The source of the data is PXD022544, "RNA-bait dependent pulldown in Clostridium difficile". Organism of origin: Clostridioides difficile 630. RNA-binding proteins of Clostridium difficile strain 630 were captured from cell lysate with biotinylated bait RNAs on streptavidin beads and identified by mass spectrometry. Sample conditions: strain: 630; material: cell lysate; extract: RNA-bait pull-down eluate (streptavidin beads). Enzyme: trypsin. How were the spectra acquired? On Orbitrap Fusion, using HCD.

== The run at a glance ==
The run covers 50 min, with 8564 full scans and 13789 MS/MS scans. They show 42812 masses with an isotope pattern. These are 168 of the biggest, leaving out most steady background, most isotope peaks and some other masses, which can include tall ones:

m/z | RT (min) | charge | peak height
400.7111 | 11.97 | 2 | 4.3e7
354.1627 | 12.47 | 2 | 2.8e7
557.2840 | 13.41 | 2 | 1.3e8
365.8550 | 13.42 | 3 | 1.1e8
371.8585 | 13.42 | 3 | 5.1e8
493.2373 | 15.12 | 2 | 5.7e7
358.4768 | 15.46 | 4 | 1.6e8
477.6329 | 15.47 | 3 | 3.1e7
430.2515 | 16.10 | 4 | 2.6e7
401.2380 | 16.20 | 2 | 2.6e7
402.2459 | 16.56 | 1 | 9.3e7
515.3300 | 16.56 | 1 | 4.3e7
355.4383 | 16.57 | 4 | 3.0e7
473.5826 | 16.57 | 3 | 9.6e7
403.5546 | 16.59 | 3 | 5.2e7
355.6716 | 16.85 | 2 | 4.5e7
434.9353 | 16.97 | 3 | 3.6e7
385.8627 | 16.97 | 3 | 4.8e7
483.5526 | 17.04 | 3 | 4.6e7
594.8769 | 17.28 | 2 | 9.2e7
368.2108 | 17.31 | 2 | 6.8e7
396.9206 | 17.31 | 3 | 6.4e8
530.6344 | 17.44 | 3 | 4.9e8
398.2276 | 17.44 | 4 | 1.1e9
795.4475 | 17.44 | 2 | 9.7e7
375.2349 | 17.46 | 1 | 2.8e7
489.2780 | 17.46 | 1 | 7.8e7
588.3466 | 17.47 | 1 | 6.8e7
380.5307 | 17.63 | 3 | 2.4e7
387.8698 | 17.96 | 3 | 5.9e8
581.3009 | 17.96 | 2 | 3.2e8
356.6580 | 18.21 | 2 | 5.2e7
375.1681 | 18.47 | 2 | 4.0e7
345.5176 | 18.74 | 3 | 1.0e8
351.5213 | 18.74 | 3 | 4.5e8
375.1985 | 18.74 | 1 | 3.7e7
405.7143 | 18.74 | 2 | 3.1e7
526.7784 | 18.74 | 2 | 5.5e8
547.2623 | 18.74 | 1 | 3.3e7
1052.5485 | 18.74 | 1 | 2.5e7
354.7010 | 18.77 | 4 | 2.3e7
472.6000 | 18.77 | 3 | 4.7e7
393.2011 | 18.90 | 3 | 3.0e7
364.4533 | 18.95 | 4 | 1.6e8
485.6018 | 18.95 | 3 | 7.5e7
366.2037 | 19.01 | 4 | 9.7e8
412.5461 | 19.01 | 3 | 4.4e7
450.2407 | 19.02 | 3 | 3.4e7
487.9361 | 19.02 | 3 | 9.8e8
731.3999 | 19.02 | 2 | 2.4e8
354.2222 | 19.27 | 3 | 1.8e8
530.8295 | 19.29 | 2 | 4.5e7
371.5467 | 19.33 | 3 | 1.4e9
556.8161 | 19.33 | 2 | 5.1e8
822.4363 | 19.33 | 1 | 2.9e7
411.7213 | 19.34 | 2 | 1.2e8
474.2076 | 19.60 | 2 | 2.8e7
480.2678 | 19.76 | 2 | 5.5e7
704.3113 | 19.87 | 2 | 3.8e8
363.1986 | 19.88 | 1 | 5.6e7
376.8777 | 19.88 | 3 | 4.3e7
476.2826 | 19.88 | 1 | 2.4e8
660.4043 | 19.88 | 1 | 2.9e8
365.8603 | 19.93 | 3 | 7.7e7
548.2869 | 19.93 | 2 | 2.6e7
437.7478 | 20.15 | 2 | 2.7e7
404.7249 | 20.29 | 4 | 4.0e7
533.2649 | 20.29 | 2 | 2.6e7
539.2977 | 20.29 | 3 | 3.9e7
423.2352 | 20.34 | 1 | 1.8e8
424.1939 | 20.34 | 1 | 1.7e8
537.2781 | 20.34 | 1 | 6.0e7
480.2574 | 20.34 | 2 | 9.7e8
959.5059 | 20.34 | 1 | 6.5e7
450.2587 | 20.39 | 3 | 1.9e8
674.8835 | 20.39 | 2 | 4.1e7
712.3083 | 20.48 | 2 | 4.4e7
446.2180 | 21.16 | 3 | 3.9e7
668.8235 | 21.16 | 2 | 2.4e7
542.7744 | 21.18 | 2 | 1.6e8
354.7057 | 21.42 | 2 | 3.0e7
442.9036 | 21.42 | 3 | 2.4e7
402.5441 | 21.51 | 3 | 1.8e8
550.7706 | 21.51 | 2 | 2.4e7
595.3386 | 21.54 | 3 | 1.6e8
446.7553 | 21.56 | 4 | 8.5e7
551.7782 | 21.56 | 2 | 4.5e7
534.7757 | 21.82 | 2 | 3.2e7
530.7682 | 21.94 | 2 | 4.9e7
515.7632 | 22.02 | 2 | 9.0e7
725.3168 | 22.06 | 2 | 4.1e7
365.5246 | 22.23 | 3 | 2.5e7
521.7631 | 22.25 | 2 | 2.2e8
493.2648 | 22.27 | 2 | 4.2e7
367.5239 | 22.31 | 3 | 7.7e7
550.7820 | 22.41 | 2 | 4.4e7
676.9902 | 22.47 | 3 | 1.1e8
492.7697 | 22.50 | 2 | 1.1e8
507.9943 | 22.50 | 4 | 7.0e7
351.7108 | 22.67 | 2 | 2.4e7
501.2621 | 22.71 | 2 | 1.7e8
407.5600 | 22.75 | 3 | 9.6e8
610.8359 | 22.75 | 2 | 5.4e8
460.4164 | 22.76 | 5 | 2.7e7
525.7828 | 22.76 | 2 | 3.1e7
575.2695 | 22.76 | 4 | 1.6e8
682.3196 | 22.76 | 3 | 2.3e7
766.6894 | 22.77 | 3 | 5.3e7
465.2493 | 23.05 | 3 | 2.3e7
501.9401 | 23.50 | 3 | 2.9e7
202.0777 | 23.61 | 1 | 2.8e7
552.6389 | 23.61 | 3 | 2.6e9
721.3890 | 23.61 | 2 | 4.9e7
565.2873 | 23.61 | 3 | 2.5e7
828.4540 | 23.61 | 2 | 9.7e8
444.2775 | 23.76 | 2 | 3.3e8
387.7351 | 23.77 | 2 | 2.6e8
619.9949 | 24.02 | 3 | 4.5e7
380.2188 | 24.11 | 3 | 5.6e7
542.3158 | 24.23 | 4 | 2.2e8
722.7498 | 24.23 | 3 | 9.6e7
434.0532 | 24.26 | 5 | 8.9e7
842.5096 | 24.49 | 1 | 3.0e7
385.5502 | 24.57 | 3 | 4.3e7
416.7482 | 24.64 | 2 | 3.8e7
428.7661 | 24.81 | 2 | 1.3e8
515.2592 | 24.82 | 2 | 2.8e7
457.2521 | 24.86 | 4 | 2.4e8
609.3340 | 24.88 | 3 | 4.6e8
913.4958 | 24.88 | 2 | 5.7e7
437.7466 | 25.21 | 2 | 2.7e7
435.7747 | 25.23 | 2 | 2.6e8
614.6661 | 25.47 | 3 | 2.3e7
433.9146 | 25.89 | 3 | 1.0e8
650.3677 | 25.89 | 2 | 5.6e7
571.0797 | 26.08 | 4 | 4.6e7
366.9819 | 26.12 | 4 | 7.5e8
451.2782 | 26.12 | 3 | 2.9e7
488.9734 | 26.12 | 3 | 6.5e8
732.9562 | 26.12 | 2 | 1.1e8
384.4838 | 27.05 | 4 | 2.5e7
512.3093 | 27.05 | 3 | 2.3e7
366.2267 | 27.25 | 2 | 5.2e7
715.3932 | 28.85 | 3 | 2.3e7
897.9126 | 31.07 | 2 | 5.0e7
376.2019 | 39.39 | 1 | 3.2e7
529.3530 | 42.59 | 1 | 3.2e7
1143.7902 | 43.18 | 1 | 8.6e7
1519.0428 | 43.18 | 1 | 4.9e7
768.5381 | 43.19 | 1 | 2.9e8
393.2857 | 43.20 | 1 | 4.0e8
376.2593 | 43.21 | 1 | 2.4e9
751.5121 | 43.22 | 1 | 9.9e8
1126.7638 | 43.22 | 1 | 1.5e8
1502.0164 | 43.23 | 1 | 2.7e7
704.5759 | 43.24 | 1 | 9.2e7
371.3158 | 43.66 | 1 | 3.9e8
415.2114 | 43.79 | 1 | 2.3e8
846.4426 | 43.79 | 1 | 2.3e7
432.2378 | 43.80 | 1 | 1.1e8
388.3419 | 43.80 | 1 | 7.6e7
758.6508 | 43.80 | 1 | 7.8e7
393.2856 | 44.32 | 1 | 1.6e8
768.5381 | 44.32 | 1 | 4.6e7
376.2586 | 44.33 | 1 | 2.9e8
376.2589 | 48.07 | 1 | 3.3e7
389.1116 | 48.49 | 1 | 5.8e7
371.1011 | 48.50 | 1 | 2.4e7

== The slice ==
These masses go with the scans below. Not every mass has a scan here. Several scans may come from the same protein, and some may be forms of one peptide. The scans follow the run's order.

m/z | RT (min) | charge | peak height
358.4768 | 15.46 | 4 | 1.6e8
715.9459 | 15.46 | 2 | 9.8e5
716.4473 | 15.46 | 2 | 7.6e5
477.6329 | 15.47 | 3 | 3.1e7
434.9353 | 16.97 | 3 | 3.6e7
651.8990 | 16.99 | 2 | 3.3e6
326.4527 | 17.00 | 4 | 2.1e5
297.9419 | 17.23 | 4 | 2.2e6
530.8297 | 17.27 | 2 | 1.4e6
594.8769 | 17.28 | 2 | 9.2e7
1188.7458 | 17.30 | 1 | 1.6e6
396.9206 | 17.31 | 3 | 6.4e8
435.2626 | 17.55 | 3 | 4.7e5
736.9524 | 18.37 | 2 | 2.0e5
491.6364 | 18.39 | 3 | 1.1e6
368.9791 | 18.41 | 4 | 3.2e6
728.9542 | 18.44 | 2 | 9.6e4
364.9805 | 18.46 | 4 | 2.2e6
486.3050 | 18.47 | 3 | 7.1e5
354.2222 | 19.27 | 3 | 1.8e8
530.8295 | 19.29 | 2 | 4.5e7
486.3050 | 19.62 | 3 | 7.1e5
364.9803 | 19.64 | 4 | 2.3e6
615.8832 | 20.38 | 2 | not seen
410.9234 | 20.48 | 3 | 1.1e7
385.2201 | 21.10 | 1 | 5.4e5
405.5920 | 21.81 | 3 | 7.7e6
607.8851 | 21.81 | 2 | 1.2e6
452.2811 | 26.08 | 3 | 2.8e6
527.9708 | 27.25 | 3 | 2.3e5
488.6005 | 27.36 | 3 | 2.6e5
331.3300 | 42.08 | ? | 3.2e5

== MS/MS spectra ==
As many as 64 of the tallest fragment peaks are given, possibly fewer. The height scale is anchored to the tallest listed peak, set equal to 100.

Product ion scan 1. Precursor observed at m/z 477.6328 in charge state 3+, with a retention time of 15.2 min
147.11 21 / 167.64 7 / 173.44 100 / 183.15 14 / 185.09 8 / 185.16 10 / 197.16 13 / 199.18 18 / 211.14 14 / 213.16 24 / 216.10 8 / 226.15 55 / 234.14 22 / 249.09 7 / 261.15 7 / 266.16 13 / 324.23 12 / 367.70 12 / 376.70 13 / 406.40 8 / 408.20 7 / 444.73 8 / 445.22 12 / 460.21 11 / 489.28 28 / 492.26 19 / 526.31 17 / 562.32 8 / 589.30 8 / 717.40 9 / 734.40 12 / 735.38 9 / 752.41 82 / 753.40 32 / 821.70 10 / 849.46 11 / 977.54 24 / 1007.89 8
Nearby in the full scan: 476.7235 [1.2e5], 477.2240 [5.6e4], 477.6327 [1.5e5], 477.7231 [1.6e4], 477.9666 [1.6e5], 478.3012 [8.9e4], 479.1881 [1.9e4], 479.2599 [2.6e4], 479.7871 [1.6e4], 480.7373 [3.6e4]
Possible identities:
1) KVLLPKPEHKNK - strong, 90%
From: Polyribonucleotide nucleotidyltransferase (pnp, Q18BI4)
Marked peaks: {"y_1": 147.11, "y_2": 261.15, "y_4": 526.31, "y_6": 752.41, "y_6++": 376.70, "y_8": 977.54, "y_8++": 489.28, "y_6-H2O": 734.40, "y_6-NH3": 735.38, "y_6-H2O++": 367.70, "b_2-NH3": 211.14, "b_3-NH3": 324.23, "internal-KPEH": 492.26, "internal-PKPEHK": 717.40}

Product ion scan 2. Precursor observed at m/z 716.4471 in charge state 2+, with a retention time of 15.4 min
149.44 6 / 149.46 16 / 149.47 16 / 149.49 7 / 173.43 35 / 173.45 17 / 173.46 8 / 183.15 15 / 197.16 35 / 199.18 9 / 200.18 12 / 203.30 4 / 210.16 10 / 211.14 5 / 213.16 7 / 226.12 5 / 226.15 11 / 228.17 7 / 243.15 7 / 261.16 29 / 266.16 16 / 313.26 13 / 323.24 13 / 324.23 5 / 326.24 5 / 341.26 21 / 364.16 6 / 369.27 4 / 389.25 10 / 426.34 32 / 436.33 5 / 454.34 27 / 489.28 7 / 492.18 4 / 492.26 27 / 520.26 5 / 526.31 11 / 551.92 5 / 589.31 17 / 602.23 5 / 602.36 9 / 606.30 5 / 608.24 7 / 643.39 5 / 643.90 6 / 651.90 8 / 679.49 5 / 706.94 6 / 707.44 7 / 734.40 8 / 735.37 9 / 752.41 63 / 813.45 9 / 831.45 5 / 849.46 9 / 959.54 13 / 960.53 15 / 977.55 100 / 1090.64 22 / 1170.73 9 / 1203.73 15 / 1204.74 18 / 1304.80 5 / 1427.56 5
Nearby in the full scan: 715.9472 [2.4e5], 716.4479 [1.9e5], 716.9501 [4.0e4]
Possible identities:
1) KVLLPKPEHKNK via the M+1 peak - very strong, 99%
From: Polyribonucleotide nucleotidyltransferase (pnp, Q18BI4)
Marked peaks: {"y_2": 261.16, "y_3": 389.25, "y_4": 526.31, "y_6": 752.41, "y_8": 977.55, "y_8++": 489.28, "y_9": 1090.64, "y_10": 1203.73, "y_10++": 602.36, "y_11++": 651.90, "b_2": 228.17, "b_3": 341.26, "b_4": 454.34, "b_6": 679.49, "b_10": 1170.73, "y_2-H2O": 243.15, "y_6-H2O": 734.40, "y_6-NH3": 735.37, "y_8-H2O": 959.54, "y_8-NH3": 960.53, "y_11-NH3++": 643.39, "b_2-H2O": 210.16, "b_2-NH3": 211.14, "b_3-H2O": 323.24, "b_3-NH3": 324.23, "b_4-H2O": 436.33, "a_2": 200.18, "a_3": 313.26, "a_4": 426.34, "prec-H2O++": 706.94, "prec-NH3++": 707.44, "internal-VL": 213.16, "internal-PK": 226.15, "internal-HK": 266.16, "internal-VLL": 326.24, "internal-PEH": 364.16, "internal-KPEH": 492.26, "internal-PKPEH": 589.31, "internal-PEHKN": 606.30, "y_11-NH3++ isotope": 643.90, "y_10 isotope": 1204.74}

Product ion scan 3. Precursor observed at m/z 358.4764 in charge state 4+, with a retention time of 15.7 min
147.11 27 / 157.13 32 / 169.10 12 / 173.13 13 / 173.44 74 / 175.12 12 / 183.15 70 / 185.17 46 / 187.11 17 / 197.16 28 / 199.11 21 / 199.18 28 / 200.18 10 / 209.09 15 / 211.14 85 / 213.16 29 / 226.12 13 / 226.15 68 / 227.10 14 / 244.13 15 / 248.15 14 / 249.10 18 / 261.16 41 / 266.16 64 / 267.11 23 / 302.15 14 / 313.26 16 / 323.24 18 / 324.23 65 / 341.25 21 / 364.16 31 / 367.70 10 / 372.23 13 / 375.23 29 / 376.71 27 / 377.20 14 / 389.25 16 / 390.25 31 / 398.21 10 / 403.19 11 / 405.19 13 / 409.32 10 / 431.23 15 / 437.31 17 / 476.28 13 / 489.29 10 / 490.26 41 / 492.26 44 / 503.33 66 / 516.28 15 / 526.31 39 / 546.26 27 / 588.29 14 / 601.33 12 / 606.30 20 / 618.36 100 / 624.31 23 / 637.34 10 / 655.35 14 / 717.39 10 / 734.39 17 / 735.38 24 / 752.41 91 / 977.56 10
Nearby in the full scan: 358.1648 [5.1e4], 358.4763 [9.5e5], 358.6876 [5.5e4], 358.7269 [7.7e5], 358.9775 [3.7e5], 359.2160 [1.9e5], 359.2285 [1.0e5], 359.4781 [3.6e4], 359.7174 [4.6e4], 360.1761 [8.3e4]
Same neutral mass as scan 1, in a different charge state and at about the same time. Shared peaks include scan 1's y_1, y_2, y_4, y_6, y_6++, y_8 and y_8++.
Possible identities:
1) KVLLPKPEHKNK - very strong, 99%
From: Polyribonucleotide nucleotidyltransferase (pnp, Q18BI4)
Marked peaks: {"y_1": 147.11, "y_2": 261.16, "y_3": 389.25, "y_4": 526.31, "y_5": 655.35, "y_6": 752.41, "y_6++": 376.71, "y_8": 977.56, "y_8++": 489.29, "b_3": 341.25, "y_2-NH3": 244.13, "y_3-NH3": 372.23, "y_5-H2O": 637.34, "y_6-H2O": 734.39, "y_6-NH3": 735.38, "y_6-H2O++": 367.70, "b_2-NH3": 211.14, "b_3-H2O": 323.24, "b_3-NH3": 324.23, "b_4-NH3": 437.31, "a_2": 200.18, "a_3": 313.26, "internal-PEH": 364.16, "internal-KPEH": 492.26, "internal-PEHKN": 606.30}

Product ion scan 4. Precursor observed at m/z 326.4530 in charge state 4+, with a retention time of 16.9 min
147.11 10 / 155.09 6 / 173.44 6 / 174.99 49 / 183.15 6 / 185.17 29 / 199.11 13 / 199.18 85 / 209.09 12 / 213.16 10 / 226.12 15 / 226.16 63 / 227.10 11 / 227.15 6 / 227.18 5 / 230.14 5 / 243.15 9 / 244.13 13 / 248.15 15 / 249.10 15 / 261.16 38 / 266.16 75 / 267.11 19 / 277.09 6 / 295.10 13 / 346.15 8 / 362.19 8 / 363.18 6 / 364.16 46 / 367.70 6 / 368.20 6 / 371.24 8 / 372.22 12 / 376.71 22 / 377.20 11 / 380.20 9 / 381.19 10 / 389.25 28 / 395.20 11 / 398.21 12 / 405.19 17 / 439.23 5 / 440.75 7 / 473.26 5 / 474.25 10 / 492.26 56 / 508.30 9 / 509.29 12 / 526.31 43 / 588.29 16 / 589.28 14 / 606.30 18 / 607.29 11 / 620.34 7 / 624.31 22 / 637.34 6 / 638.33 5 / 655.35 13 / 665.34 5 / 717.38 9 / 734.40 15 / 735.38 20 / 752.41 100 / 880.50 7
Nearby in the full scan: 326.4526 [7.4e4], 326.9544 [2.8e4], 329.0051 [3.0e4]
Against scan 3, the neutral mass is about 128.09 Da lighter. Recurring here: that scan's y_1, y_2, y_3, y_4, y_5, y_6 and y_6++. Moved by the same mass: that scan's b_3 to 213.16 (b_2 here).
Possible identities:
1) VLLPKPEHKNK - very strong, 99%
From: Polyribonucleotide nucleotidyltransferase (pnp, Q18BI4)
Marked peaks: {"y_1": 147.11, "y_2": 261.16, "y_3": 389.25, "y_4": 526.31, "y_5": 655.35, "y_6": 752.41, "y_6++": 376.71, "y_7": 880.50, "y_7++": 440.75, "b_2": 213.16, "y_2-H2O": 243.15, "y_2-NH3": 244.13, "y_3-H2O": 371.24, "y_3-NH3": 372.22, "y_4-H2O": 508.30, "y_5-H2O": 637.34, "y_5-NH3": 638.33, "y_6-H2O": 734.40, "y_6-NH3": 735.38, "y_6-H2O++": 367.70, "y_6-NH3++": 368.20, "a_2": 185.17, "internal-PEH-H2O": 346.15, "internal-PEH": 364.16, "internal-HKN": 380.20, "internal-EHK": 395.20, "internal-KPEH": 492.26, "internal-PEHKN": 606.30}

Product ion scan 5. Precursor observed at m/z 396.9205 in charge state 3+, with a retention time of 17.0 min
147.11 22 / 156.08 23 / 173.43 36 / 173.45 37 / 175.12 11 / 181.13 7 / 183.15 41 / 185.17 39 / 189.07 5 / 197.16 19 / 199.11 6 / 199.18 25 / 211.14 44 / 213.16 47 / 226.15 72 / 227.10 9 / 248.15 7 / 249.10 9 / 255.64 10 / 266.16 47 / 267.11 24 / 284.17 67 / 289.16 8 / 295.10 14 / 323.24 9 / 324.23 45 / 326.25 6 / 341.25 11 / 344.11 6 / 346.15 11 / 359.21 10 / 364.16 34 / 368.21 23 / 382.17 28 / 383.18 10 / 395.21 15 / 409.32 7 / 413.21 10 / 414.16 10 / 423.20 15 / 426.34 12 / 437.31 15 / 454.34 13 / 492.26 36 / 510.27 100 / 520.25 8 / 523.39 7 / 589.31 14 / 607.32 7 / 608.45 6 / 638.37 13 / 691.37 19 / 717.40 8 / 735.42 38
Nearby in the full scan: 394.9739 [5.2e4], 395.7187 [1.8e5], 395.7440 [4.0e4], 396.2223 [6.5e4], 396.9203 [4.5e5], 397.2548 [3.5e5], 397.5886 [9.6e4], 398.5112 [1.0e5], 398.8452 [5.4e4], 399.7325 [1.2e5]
Relative to scan 3, this peptide measures about 242.14 Da lighter. Shared peaks include that scan's b_3 and y_1. Shifted by that mass, divided by the ion's charge: that scan's y_4 to 284.17 (y_2 here), y_5 to 413.21 (y_3 here), y_6 to 510.27 (y_4 here), y_6++ to 255.64 (y_4++ here), y_8 to 735.42 (y_6 here).
Possible identities:
1) KVLLPKPEHK - very strong, 99%
From: Polyribonucleotide nucleotidyltransferase (pnp, Q18BI4)
Marked peaks: {"y_1": 147.11, "y_2": 284.17, "y_3": 413.21, "y_4": 510.27, "y_4++": 255.64, "y_5": 638.37, "y_6": 735.42, "y_6++": 368.21, "b_3": 341.25, "b_4": 454.34, "y_2-H2O": 266.16, "y_3-H2O": 395.21, "y_4-H2O": 492.26, "y_6-H2O": 717.40, "y_6-H2O++": 359.21, "b_2-NH3": 211.14, "b_3-H2O": 323.24, "b_3-NH3": 324.23, "b_4-NH3": 437.31, "a_4": 426.34, "internal-VL-CO": 185.17, "internal-PE-CO": 199.11, "internal-VL": 213.16, "internal-PK": 226.15, "internal-PE": 227.10, "internal-EH-H2O": 249.10, "internal-EH": 267.11, "internal-VLL": 326.25, "internal-PEH-H2O": 346.15, "internal-PEH": 364.16, "internal-PKPEH": 589.31}

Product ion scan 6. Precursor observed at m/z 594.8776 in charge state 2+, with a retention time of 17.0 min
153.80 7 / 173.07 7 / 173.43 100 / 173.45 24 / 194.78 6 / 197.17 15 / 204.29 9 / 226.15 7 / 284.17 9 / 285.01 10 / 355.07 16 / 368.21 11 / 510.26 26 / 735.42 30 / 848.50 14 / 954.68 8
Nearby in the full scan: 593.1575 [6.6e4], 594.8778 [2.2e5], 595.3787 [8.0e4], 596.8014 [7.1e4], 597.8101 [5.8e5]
The same neutral mass as scan 5, at another charge and at about the same time. Recurring here: scan 5's y_2, y_4, y_6 and y_6++.
Possible identities:
1) KVLLPKPEHK - strong, 90%
From: Polyribonucleotide nucleotidyltransferase (pnp, Q18BI4)
Marked peaks: {"y_2": 284.17, "y_4": 510.26, "y_6": 735.42, "y_6++": 368.21, "y_7": 848.50}

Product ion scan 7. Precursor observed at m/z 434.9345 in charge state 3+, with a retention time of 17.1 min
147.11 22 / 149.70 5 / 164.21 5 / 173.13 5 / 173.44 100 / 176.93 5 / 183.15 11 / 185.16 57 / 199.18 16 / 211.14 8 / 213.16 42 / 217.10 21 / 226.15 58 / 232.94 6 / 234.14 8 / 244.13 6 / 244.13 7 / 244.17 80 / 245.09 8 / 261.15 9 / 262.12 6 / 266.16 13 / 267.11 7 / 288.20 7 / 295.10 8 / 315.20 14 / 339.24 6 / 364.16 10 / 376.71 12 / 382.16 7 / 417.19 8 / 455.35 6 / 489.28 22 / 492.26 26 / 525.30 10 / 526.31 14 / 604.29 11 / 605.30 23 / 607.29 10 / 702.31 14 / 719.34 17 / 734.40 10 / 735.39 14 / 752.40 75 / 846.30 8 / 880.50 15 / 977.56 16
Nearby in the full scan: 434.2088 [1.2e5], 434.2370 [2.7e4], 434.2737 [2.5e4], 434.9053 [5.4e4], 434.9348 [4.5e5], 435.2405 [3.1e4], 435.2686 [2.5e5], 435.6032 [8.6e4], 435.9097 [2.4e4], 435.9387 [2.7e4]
Same neutral mass as scan 4, at another charge and at about the same time. The peaks in common include scan 4's b_2, y_1, y_2, y_4, y_6, y_6++ and y_7.
Possible identities:
1) VLLPKPEHKNK - very strong, 99%
From: Polyribonucleotide nucleotidyltransferase (pnp, Q18BI4)
Marked peaks: {"y_1": 147.11, "y_2": 261.15, "y_4": 526.31, "y_6": 752.40, "y_6++": 376.71, "y_7": 880.50, "y_8": 977.56, "y_8++": 489.28, "b_2": 213.16, "y_2-NH3": 244.13, "y_6-H2O": 734.40, "a_2": 185.16, "internal-LPK": 339.24, "internal-PEH": 364.16, "internal-KPEH": 492.26}

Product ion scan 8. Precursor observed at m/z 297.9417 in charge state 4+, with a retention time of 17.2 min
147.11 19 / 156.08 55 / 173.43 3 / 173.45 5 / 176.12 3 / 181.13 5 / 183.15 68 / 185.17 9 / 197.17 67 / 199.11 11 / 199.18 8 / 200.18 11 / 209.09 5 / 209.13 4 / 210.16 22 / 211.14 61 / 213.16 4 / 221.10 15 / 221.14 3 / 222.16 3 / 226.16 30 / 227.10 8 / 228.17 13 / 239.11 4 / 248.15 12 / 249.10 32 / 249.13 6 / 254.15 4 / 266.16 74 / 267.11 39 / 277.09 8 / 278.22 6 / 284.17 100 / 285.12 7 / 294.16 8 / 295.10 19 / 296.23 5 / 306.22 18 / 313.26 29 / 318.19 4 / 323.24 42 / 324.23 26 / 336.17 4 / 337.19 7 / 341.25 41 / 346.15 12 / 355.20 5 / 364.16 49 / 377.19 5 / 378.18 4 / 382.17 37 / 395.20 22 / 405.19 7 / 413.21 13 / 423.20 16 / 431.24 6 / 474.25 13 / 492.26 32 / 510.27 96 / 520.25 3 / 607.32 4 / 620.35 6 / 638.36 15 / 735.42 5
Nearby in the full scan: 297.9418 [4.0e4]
Same neutral mass as scan 5, at another charge and at about the same time. Shared peaks include that scan's b_3, y_1, y_2, y_3, y_4, y_5 and y_6.
Possible identities:
1) KVLLPKPEHK - very strong, 99%
From: Polyribonucleotide nucleotidyltransferase (pnp, Q18BI4)
Marked peaks: {"y_1": 147.11, "y_2": 284.17, "y_3": 413.21, "y_4": 510.27, "y_5": 638.36, "y_6": 735.42, "b_2": 228.17, "b_3": 341.25, "y_2-H2O": 266.16, "y_3-H2O": 395.20, "y_4-H2O": 492.26, "y_5-H2O": 620.35, "b_2-H2O": 210.16, "b_2-NH3": 211.14, "b_3-H2O": 323.24, "b_3-NH3": 324.23, "a_2": 200.18, "a_3": 313.26, "internal-VL-CO": 185.17, "internal-PE-CO": 199.11, "internal-PE-H2O": 209.09, "internal-VL": 213.16, "internal-PK": 226.16, "internal-PE": 227.10, "internal-EH-CO": 239.11, "internal-EH-H2O": 249.10, "internal-EH": 267.11, "internal-KPE-H2O": 337.19, "internal-PEH-H2O": 346.15, "internal-KPE": 355.20, "internal-PEH": 364.16}

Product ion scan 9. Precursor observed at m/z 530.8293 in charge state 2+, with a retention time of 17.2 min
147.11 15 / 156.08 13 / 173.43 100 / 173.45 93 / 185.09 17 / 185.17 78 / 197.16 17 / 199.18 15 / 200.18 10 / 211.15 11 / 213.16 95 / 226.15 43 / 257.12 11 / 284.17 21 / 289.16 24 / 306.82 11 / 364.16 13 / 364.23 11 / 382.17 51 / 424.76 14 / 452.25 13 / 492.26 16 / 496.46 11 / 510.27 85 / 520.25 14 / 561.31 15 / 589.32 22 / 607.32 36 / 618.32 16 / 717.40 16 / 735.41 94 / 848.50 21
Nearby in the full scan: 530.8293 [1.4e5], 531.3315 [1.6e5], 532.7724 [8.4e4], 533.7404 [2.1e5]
Compared with scan 8, the neutral mass is about 128.09 Da lighter. Recurring here: that scan's y_1, y_2, y_4 and y_6. Shifted by that mass: that scan's b_3 to 213.16 (b_2 here).
Possible identities:
1) VLLPKPEHK - very strong, 98%
From: Polyribonucleotide nucleotidyltransferase (pnp, Q18BI4)
Marked peaks: {"y_1": 147.11, "y_2": 284.17, "y_4": 510.27, "y_6": 735.41, "y_7": 848.50, "y_7++": 424.76, "b_2": 213.16, "y_4-H2O": 492.26, "y_6-H2O": 717.40, "a_2": 185.17, "internal-LP": 211.15, "internal-PK": 226.15, "internal-PEH": 364.16, "internal-PKPE": 452.25}

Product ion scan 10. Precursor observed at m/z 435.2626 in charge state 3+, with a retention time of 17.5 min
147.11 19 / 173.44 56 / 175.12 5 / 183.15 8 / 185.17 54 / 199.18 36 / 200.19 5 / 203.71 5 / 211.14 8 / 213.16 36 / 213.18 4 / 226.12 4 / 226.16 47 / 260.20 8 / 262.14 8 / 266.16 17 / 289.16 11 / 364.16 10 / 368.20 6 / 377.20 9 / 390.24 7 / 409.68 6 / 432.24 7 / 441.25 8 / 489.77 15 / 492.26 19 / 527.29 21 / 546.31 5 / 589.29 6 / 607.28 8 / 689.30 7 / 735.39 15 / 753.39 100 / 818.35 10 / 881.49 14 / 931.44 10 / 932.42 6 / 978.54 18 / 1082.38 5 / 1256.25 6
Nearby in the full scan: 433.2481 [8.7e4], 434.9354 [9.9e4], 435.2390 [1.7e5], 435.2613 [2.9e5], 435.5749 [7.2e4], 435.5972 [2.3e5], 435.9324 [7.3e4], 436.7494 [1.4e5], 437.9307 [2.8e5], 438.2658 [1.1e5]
Relative to scan 4, this peptide measures about 0.98 Da heavier. The peaks in common include that scan's b_2 and y_1. Shifted by that mass, divided by the ion's charge: that scan's y_2 to 262.14, y_3 to 390.24, y_4 to 527.29, y_6 to 753.39, y_6++ to 377.20.
Possible identities:
1) VLLPKPEHKN(deam)K - very strong, 99%
From: Polyribonucleotide nucleotidyltransferase (pnp, Q18BI4)
Marked peaks: {"y_1": 147.11, "y_2": 262.14, "y_3": 390.24, "y_4": 527.29, "y_6": 753.39, "y_6++": 377.20, "y_7": 881.49, "y_7++": 441.25, "y_8": 978.54, "y_8++": 489.77, "y_9++": 546.31, "b_2": 213.16, "y_6-H2O": 735.39, "y_6-H2O++": 368.20, "y_7-H2O++": 432.24, "a_2": 185.17, "internal-LP-CO": 183.15, "internal-LP": 211.14, "internal-PK": 226.16, "internal-HK": 266.16, "internal-PEH": 364.16, "internal-KPEH": 492.26}

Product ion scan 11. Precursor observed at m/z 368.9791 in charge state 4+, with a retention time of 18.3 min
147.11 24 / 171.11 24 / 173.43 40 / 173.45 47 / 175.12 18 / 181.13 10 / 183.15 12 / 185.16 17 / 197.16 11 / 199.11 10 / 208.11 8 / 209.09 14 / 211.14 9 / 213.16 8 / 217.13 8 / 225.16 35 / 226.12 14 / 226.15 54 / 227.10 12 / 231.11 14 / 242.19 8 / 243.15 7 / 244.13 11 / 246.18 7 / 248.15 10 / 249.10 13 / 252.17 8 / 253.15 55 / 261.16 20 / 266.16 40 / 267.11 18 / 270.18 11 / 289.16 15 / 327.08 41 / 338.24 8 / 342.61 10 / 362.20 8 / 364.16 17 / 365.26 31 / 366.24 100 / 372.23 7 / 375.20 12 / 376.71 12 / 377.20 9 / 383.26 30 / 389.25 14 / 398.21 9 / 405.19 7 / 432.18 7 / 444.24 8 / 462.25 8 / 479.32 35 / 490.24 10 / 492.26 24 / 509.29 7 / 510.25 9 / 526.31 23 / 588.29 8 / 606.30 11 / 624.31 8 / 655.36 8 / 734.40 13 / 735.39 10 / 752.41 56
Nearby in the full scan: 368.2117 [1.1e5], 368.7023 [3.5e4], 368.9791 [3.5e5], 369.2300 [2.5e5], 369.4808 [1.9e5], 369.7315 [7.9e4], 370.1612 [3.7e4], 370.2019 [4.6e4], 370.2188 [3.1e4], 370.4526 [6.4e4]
Against scan 1, the neutral mass is about 42.01 Da heavier. The peaks in common include that scan's y_1, y_2, y_4, y_6 and y_6++.
Possible identities:
1) (ac)-KVLLPKPEHKNK - strong, 90%
From: Polyribonucleotide nucleotidyltransferase (pnp, Q18BI4)
Marked peaks: {"y_1": 147.11, "y_2": 261.16, "y_3": 389.25, "y_4": 526.31, "y_5": 655.36, "y_6": 752.41, "y_6++": 376.71, "b_1": 171.11, "b_2": 270.18, "b_3": 383.26, "y_2-H2O": 243.15, "y_2-NH3": 244.13, "y_3-NH3": 372.23, "y_4-NH3": 509.29, "y_6-H2O": 734.40, "y_6-NH3": 735.39, "b_2-H2O": 252.17, "b_2-NH3": 253.15, "b_3-H2O": 365.26, "b_3-NH3": 366.24, "b_4-NH3": 479.32, "a_2": 242.19, "internal-LP-CO": 183.15, "internal-VL-CO": 185.16, "internal-PE-CO": 199.11, "internal-PE-H2O": 209.09, "internal-LP": 211.14, "internal-VL": 213.16, "internal-PK": 226.15, "internal-PE": 227.10, "internal-EH-H2O": 249.10, "internal-HK": 266.16, "internal-EH": 267.11, "internal-PEH": 364.16, "internal-KPEH": 492.26, "internal-PEHKN": 606.30}

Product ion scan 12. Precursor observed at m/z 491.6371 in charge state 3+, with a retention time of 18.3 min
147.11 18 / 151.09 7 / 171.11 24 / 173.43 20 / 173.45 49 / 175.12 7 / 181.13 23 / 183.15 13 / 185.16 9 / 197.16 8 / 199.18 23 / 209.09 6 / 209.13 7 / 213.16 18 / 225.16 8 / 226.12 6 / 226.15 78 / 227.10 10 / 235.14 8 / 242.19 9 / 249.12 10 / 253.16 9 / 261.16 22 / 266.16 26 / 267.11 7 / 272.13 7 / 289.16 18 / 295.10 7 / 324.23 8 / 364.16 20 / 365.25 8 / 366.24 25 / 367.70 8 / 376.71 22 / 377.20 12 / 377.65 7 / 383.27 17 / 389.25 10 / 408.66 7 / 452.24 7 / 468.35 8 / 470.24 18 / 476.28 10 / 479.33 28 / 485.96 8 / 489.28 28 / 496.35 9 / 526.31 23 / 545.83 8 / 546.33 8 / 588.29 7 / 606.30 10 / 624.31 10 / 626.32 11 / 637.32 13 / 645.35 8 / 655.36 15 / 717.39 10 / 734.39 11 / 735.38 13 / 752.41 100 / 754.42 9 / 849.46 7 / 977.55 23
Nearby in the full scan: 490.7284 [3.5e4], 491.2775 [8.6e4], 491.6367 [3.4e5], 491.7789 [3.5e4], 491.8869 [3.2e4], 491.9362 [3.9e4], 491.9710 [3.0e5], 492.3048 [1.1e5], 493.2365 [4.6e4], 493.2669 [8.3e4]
Same neutral mass as scan 11, in a different charge state and at about the same time. The peaks in common include that scan's b_3, y_1, y_2, y_3, y_4, y_5, y_6 and y_6++.
Possible identities:
1) (ac)-KVLLPKPEHKNK - strong, 90%
From: Polyribonucleotide nucleotidyltransferase (pnp, Q18BI4)
Marked peaks: {"y_1": 147.11, "y_2": 261.16, "y_3": 389.25, "y_4": 526.31, "y_5": 655.36, "y_6": 752.41, "y_6++": 376.71, "y_8": 977.55, "y_8++": 489.28, "y_9++": 545.83, "b_1": 171.11, "b_3": 383.27, "b_4": 496.35, "y_6-H2O": 734.39, "y_6-NH3": 735.38, "y_6-H2O++": 367.70, "b_2-NH3": 253.16, "b_3-H2O": 365.25, "b_3-NH3": 366.24, "b_4-NH3": 479.33, "a_2": 242.19, "a_4": 468.35, "prec-NH3+++": 485.96, "internal-VL-CO": 185.16, "internal-PE-H2O": 209.09, "internal-VL": 213.16, "internal-PK": 226.15, "internal-PE": 227.10, "internal-HK": 266.16, "internal-EH": 267.11, "internal-LLP": 324.23, "internal-PEH": 364.16, "internal-PEHKN": 606.30, "y_9++ isotope": 546.33}

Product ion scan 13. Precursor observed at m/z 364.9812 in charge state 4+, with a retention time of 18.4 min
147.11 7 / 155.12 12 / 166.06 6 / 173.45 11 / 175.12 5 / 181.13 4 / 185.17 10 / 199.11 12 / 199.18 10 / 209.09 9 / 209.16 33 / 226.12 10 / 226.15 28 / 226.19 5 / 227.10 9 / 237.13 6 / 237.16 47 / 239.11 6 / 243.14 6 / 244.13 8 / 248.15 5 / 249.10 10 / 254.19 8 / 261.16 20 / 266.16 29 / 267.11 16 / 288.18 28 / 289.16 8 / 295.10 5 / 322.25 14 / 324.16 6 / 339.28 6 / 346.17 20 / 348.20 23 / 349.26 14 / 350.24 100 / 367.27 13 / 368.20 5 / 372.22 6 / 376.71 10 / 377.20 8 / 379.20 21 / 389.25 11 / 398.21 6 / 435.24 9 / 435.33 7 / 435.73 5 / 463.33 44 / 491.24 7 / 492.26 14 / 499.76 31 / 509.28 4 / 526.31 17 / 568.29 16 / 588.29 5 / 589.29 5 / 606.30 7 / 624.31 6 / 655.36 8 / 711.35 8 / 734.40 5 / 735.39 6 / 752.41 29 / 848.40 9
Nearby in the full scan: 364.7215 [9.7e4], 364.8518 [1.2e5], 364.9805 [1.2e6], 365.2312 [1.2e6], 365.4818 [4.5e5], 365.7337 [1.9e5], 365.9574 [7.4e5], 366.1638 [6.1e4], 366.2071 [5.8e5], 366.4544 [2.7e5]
Relative to scan 1, the neutral mass is about 26.02 Da heavier. The peaks in common include scan 1's y_1, y_2, y_4, y_6 and y_6++.
Possible identities:
1) (+26)-KVLLPKPEHKNK - strong, 90%
From: Polyribonucleotide nucleotidyltransferase (pnp, Q18BI4)
Marked peaks: {"y_1": 147.11, "y_2": 261.16, "y_3": 389.25, "y_4": 526.31, "y_5": 655.36, "y_6": 752.41, "y_6++": 376.71, "b_1": 155.12, "b_2": 254.19, "b_3": 367.27, "y_2-H2O": 243.14, "y_2-NH3": 244.13, "y_3-NH3": 372.22, "y_4-NH3": 509.28, "y_6-H2O": 734.40, "b_2-NH3": 237.16, "b_3-H2O": 349.26, "b_3-NH3": 350.24, "b_4-NH3": 463.33, "a_2": 226.19, "a_3": 339.28, "internal-PE-CO": 199.11, "internal-PE-H2O": 209.09, "internal-PK": 226.15, "internal-PE": 227.10, "internal-EH-CO": 239.11, "internal-EH-H2O": 249.10, "internal-HK": 266.16, "internal-EH": 267.11, "internal-KPEH": 492.26, "internal-PEHKN": 606.30}

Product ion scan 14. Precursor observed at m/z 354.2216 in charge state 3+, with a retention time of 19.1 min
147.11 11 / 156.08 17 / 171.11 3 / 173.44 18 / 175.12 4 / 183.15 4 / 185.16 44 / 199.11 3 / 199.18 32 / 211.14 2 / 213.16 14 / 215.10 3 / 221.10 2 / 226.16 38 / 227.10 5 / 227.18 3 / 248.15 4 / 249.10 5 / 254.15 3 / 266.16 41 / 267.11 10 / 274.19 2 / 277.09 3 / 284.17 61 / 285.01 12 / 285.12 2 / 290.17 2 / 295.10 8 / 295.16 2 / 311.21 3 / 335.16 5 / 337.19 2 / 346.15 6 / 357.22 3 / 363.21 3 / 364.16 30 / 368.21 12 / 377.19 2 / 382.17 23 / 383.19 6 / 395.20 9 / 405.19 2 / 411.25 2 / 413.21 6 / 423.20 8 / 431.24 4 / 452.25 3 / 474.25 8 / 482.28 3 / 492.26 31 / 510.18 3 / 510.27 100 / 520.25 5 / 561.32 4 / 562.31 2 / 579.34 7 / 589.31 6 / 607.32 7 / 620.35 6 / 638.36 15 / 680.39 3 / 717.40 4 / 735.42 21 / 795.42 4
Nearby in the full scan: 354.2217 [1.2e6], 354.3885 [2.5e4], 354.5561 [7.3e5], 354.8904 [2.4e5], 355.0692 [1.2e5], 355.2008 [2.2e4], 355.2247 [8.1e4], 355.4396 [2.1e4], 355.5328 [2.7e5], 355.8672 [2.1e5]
Same neutral mass as scan 9, in a different charge state, but 2 min later. Recurring here: scan 9's b_2, y_1, y_2, y_4 and y_6.
Possible identities:
1) VLLPKPEHK - very strong, 99%
From: Polyribonucleotide nucleotidyltransferase (pnp, Q18BI4)
Marked peaks: {"y_1": 147.11, "y_2": 284.17, "y_3": 413.21, "y_4": 510.27, "y_5": 638.36, "y_6": 735.42, "y_6++": 368.21, "b_2": 213.16, "y_2-H2O": 266.16, "y_3-H2O": 395.20, "y_4-H2O": 492.26, "y_5-H2O": 620.35, "y_6-H2O": 717.40, "a_2": 185.16, "internal-LP-CO": 183.15, "internal-PE-CO": 199.11, "internal-LL-CO": 199.18, "internal-LP": 211.14, "internal-PK": 226.16, "internal-PE": 227.10, "internal-LL": 227.18, "internal-EH-H2O": 249.10, "internal-EH": 267.11, "internal-PEH-H2O": 346.15, "internal-PEH": 364.16, "internal-PKPE": 452.25, "internal-PKPEH": 589.31}

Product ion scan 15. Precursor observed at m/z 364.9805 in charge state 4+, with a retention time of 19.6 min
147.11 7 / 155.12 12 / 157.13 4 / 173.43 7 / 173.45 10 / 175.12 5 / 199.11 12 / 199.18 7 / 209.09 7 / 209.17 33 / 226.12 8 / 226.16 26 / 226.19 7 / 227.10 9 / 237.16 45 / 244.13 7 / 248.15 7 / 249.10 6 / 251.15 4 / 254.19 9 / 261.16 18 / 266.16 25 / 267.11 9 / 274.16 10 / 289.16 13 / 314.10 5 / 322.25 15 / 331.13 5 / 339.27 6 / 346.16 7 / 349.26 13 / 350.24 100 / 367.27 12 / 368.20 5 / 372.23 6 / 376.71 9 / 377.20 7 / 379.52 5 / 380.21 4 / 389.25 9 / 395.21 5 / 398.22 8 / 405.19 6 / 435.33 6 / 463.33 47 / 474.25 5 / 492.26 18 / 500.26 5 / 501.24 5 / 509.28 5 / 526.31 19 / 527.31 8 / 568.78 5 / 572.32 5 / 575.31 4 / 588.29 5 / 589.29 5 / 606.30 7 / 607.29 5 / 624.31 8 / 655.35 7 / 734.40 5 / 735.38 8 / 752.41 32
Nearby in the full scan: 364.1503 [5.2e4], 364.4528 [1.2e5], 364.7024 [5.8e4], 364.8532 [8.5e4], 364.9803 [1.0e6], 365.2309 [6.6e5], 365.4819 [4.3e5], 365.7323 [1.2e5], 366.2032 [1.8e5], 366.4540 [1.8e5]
Same precursor as scan 13. Recurring here: scan 13's b_3, y_1, y_2, y_3, y_4, y_5, y_6 and y_6++.
Possible identities:
1) (+26)-KVLLPKPEHKNK - strong, 90%
From: Polyribonucleotide nucleotidyltransferase (pnp, Q18BI4)
Marked peaks: {"y_1": 147.11, "y_2": 261.16, "y_3": 389.25, "y_4": 526.31, "y_5": 655.35, "y_6": 752.41, "y_6++": 376.71, "b_1": 155.12, "b_2": 254.19, "b_3": 367.27, "y_2-NH3": 244.13, "y_3-NH3": 372.23, "y_4-NH3": 509.28, "y_6-H2O": 734.40, "y_6-NH3": 735.38, "y_6-NH3++": 368.20, "b_2-NH3": 237.16, "b_3-H2O": 349.26, "b_3-NH3": 350.24, "b_4-NH3": 463.33, "a_2": 226.19, "a_3": 339.27, "internal-PE-CO": 199.11, "internal-PE-H2O": 209.09, "internal-PK": 226.16, "internal-PE": 227.10, "internal-EH-H2O": 249.10, "internal-HK": 266.16, "internal-EH": 267.11, "internal-HKN": 380.21, "internal-EHK": 395.21, "internal-KPEH": 492.26, "internal-PEHKN": 606.30}

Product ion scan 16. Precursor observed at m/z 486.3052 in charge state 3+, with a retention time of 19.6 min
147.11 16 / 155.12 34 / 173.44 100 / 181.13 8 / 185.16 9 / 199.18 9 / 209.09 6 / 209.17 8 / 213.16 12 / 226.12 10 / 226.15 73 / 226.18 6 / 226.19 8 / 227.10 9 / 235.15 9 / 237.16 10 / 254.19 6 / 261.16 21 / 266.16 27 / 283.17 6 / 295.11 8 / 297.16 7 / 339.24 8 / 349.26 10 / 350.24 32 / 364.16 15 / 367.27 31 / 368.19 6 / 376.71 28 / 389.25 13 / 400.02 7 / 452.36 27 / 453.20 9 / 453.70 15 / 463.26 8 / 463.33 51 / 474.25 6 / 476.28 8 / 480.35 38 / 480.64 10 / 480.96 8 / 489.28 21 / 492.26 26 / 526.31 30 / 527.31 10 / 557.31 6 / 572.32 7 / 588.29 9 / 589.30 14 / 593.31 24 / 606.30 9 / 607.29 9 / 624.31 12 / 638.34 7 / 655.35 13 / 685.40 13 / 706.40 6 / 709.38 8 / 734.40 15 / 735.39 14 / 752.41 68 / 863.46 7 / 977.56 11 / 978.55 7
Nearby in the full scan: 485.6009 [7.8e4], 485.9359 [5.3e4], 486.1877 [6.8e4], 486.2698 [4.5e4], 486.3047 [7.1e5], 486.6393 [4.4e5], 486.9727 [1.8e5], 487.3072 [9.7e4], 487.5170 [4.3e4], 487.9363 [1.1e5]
The same neutral mass as scan 15, in a different charge state and at about the same time. The peaks in common include scan 15's b_3, y_1, y_2, y_3, y_4, y_5, y_6 and y_6++.
Possible identities:
1) (+26)-KVLLPKPEHKNK - strong, 90%
From: Polyribonucleotide nucleotidyltransferase (pnp, Q18BI4)
Marked peaks: {"y_1": 147.11, "y_2": 261.16, "y_3": 389.25, "y_4": 526.31, "y_5": 655.35, "y_6": 752.41, "y_6++": 376.71, "y_8++": 489.28, "b_1": 155.12, "b_2": 254.19, "b_3": 367.27, "b_4": 480.35, "y_6-H2O": 734.40, "y_6-NH3": 735.39, "y_6-NH3++": 368.19, "b_2-NH3": 237.16, "b_3-H2O": 349.26, "b_3-NH3": 350.24, "b_4-NH3": 463.33, "a_2": 226.19, "a_4": 452.36, "internal-VL-CO": 185.16, "internal-PE-H2O": 209.09, "internal-VL": 213.16, "internal-PK": 226.15, "internal-PE": 227.10, "internal-HK": 266.16, "internal-LPK": 339.24, "internal-PEH": 364.16, "internal-KPEH": 492.26, "internal-PEHKN": 606.30}

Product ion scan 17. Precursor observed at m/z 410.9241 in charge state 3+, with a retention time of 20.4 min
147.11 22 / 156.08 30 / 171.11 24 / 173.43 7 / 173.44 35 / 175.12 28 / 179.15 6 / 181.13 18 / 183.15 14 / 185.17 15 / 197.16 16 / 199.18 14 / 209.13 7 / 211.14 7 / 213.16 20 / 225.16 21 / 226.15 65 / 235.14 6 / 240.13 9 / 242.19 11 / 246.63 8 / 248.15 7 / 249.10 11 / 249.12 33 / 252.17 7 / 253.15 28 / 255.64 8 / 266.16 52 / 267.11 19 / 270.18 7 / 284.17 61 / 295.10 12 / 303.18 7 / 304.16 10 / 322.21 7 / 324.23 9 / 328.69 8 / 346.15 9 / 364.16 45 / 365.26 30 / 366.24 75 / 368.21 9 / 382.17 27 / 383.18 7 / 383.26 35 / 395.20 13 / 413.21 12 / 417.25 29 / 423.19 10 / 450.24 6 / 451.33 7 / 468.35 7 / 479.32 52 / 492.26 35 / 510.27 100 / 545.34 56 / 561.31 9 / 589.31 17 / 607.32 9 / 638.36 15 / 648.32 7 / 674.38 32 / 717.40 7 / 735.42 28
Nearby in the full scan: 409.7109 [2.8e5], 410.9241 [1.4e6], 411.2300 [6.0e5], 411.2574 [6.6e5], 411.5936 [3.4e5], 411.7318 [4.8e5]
Relative to scan 6, this peptide measures about 42.01 Da heavier. Recurring here: that scan's y_2, y_4, y_6 and y_6++.
Possible identities:
1) (ac)-KVLLPKPEHK - strong, 90%
From: Polyribonucleotide nucleotidyltransferase (pnp, Q18BI4)
Marked peaks: {"y_1": 147.11, "y_2": 284.17, "y_3": 413.21, "y_4": 510.27, "y_4++": 255.64, "y_5": 638.36, "y_6": 735.42, "y_6++": 368.21, "b_1": 171.11, "b_2": 270.18, "b_3": 383.26, "y_2-H2O": 266.16, "y_3-H2O": 395.20, "y_4-H2O": 492.26, "y_4-H2O++": 246.63, "y_6-H2O": 717.40, "b_2-H2O": 252.17, "b_2-NH3": 253.15, "b_3-H2O": 365.26, "b_3-NH3": 366.24, "b_4-NH3": 479.32, "a_2": 242.19, "internal-LP-CO": 183.15, "internal-VL-CO": 185.17, "internal-LP": 211.14, "internal-VL": 213.16, "internal-PK": 226.15, "internal-EH-H2O": 249.10, "internal-EH": 267.11, "internal-LLP": 324.23, "internal-PEH-H2O": 346.15, "internal-PEH": 364.16, "internal-PKPEH": 589.31}

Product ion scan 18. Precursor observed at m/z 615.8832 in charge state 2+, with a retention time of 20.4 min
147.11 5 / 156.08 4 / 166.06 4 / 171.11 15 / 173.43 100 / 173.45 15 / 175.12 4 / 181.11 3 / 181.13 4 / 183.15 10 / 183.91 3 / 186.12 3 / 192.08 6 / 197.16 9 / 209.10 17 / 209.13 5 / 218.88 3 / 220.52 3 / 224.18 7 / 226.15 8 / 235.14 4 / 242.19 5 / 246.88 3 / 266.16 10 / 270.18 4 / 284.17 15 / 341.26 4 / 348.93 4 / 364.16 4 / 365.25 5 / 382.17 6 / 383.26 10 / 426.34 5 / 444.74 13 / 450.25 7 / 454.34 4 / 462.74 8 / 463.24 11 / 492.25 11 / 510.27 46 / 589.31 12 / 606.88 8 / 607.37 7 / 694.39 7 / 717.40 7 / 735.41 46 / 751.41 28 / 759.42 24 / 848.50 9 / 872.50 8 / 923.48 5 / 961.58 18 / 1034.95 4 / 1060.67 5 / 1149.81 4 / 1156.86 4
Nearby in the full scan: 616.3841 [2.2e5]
The same neutral mass as scan 17, at another charge and at about the same time. Recurring here: scan 17's b_1, b_2, b_3, y_1, y_2, y_4 and y_6.
Possible identities:
1) (ac)-KVLLPKPEHK - strong, 85%
From: Polyribonucleotide nucleotidyltransferase (pnp, Q18BI4)
Marked peaks: {"y_1": 147.11, "y_2": 284.17, "y_4": 510.27, "y_6": 735.41, "y_7": 848.50, "y_8": 961.58, "y_9": 1060.67, "b_1": 171.11, "b_2": 270.18, "b_3": 383.26, "y_2-H2O": 266.16, "y_4-H2O": 492.25, "y_6-H2O": 717.40, "b_3-H2O": 365.25, "a_2": 242.19, "prec-H2O++": 606.88, "prec-NH3++": 607.37, "internal-PEH": 364.16, "internal-PKPEH": 589.31}

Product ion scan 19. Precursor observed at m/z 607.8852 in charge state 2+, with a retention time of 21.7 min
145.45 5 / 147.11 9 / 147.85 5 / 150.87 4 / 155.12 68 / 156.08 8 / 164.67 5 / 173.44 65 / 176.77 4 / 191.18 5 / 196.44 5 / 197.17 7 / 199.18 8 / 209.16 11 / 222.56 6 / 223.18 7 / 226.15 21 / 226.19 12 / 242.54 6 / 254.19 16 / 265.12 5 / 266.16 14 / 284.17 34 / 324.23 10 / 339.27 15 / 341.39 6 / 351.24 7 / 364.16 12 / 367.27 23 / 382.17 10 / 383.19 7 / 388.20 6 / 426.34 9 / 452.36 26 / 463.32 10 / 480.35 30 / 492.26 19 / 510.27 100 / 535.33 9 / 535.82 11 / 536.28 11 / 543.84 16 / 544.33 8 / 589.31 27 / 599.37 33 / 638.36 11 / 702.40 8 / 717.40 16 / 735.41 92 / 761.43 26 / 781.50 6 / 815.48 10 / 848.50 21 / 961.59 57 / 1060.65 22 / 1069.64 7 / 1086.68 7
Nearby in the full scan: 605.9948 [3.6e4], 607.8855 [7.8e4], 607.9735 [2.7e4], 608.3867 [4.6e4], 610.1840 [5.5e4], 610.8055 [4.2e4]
Compared with scan 6, this peptide measures about 26.02 Da heavier. Shared peaks include scan 6's y_2, y_4, y_6 and y_7.
Possible identities:
1) (+26)-KVLLPKPEHK - strong, 90%
From: Polyribonucleotide nucleotidyltransferase (pnp, Q18BI4)
Marked peaks: {"y_1": 147.11, "y_2": 284.17, "y_4": 510.27, "y_5": 638.36, "y_6": 735.41, "y_7": 848.50, "y_8": 961.59, "y_9": 1060.65, "b_1": 155.12, "b_2": 254.19, "b_3": 367.27, "b_4": 480.35, "y_2-H2O": 266.16, "y_4-H2O": 492.26, "y_6-H2O": 717.40, "b_4-NH3": 463.32, "a_2": 226.19, "a_3": 339.27, "a_4": 452.36, "prec-NH3++": 599.37, "internal-PK": 226.15, "internal-LLP": 324.23, "internal-PEH": 364.16, "internal-PKPEH": 589.31}

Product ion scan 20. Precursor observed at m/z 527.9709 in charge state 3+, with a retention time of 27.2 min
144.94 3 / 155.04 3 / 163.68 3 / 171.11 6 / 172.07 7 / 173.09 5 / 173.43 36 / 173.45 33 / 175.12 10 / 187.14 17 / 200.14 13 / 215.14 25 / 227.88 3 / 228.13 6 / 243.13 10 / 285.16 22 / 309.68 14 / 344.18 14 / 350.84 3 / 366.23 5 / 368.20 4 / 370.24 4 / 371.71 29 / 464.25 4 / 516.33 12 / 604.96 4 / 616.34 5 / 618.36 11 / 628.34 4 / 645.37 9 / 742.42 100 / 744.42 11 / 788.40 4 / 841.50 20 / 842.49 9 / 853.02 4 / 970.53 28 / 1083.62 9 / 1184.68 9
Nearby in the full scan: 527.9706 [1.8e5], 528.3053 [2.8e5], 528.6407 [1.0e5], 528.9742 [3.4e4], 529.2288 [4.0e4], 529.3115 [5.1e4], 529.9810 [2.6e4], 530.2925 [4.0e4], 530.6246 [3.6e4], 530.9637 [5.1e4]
Possible identities:
1) IGNITLEVPENVKR - very strong, 99%
From: Ribosome biogenesis GTPase A (CD630_12580, Q18BC0)
Marked peaks: {"y_1": 175.12, "y_4": 516.33, "y_5": 645.37, "y_6": 742.42, "y_6++": 371.71, "y_7": 841.50, "y_8": 970.53, "y_9": 1083.62, "b_2": 171.11, "b_3": 285.16, "y_5-NH3": 628.34, "internal-GN": 172.07, "internal-IT-CO": 187.14, "internal-NI-CO": 200.14, "internal-IT": 215.14, "internal-NI": 228.13, "internal-LE": 243.13, "internal-TLE": 344.18}

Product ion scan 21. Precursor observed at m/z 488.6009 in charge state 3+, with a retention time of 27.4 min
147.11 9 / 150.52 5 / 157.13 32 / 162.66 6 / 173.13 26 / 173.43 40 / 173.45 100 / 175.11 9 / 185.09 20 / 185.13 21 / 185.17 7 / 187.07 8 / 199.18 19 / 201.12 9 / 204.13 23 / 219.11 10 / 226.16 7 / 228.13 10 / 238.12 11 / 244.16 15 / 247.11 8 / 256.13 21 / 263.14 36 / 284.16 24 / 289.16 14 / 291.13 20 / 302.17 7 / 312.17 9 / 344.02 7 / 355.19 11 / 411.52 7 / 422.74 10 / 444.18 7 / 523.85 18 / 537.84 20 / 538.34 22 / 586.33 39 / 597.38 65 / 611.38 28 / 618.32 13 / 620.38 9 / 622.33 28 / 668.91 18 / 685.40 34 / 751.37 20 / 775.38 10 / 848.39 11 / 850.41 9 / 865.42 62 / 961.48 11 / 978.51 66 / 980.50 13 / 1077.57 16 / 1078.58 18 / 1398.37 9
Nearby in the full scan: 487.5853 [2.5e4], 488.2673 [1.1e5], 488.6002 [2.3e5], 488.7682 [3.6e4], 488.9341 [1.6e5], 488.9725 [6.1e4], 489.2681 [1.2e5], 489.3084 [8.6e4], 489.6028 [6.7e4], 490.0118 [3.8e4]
Possible identities:
1) IATTVLNEFRDGK - very strong, 99%
From: Ribosome biogenesis GTPase A (CD630_12580, Q18BC0)
Marked peaks: {"y_1": 147.11, "y_2": 204.13, "y_5": 622.33, "y_6": 751.37, "y_7": 865.42, "y_8": 978.51, "y_9": 1077.57, "b_2": 185.13, "y_7-NH3": 848.39, "y_8-NH3": 961.48, "a_2": 157.13, "internal-TTV-H2O": 284.16, "internal-TTV": 302.17, "y_9 isotope": 1078.58}

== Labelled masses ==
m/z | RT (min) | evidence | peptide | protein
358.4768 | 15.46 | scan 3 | KVLLPKPEHKNK | pnp
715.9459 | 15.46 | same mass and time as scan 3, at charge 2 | KVLLPKPEHKNK | pnp
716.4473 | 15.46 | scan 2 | KVLLPKPEHKNK via the M+1 peak | pnp
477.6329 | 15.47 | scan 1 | KVLLPKPEHKNK | pnp
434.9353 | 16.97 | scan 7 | VLLPKPEHKNK | pnp
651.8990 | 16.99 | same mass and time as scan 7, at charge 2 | VLLPKPEHKNK | pnp
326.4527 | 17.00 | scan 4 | VLLPKPEHKNK | pnp
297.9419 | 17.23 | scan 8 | KVLLPKPEHK | pnp
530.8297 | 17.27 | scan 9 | VLLPKPEHK | pnp
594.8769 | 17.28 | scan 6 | KVLLPKPEHK | pnp
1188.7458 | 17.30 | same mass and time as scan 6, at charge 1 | KVLLPKPEHK | pnp
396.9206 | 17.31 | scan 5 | KVLLPKPEHK | pnp
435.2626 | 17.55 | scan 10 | VLLPKPEHKN(deam)K | pnp
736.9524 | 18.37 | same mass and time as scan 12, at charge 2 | (ac)-KVLLPKPEHKNK | pnp
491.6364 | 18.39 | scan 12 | (ac)-KVLLPKPEHKNK | pnp
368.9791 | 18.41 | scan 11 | (ac)-KVLLPKPEHKNK | pnp
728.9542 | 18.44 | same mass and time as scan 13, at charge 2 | (+26)-KVLLPKPEHKNK | pnp
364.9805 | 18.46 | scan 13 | (+26)-KVLLPKPEHKNK | pnp
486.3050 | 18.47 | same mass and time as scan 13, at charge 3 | (+26)-KVLLPKPEHKNK | pnp
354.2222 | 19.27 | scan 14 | VLLPKPEHK | pnp
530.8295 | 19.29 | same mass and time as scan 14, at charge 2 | VLLPKPEHK | pnp
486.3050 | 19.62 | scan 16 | (+26)-KVLLPKPEHKNK | pnp
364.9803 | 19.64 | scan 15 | (+26)-KVLLPKPEHKNK | pnp
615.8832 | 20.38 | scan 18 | (ac)-KVLLPKPEHK | pnp
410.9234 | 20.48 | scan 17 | (ac)-KVLLPKPEHK | pnp
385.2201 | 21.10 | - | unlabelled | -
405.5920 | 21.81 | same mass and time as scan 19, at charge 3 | (+26)-KVLLPKPEHK | pnp
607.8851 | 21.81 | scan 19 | (+26)-KVLLPKPEHK | pnp
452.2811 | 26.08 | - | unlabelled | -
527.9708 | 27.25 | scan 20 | IGNITLEVPENVKR | Ribosome biogenesis GTPase A (Q18BC0)
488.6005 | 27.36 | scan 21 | IATTVLNEFRDGK | Ribosome biogenesis GTPase A (Q18BC0)
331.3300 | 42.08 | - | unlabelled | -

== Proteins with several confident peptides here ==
- Scans 1, 2, 3, 4, 5, 6, 7, 8, 9, 10, 11, 12, 13, 14, 15, 16, 17, 18 and 19: 4 peptides of Polyribonucleotide nucleotidyltransferase (pnp, Q18BI4). These scans cover residues 692-703 of its 703 residues.
- Scans 20 and 21: 2 peptides of Ribosome biogenesis GTPase A (CD630_12580, Q18BC0). These scans cover residues 263-289 of its 289 residues.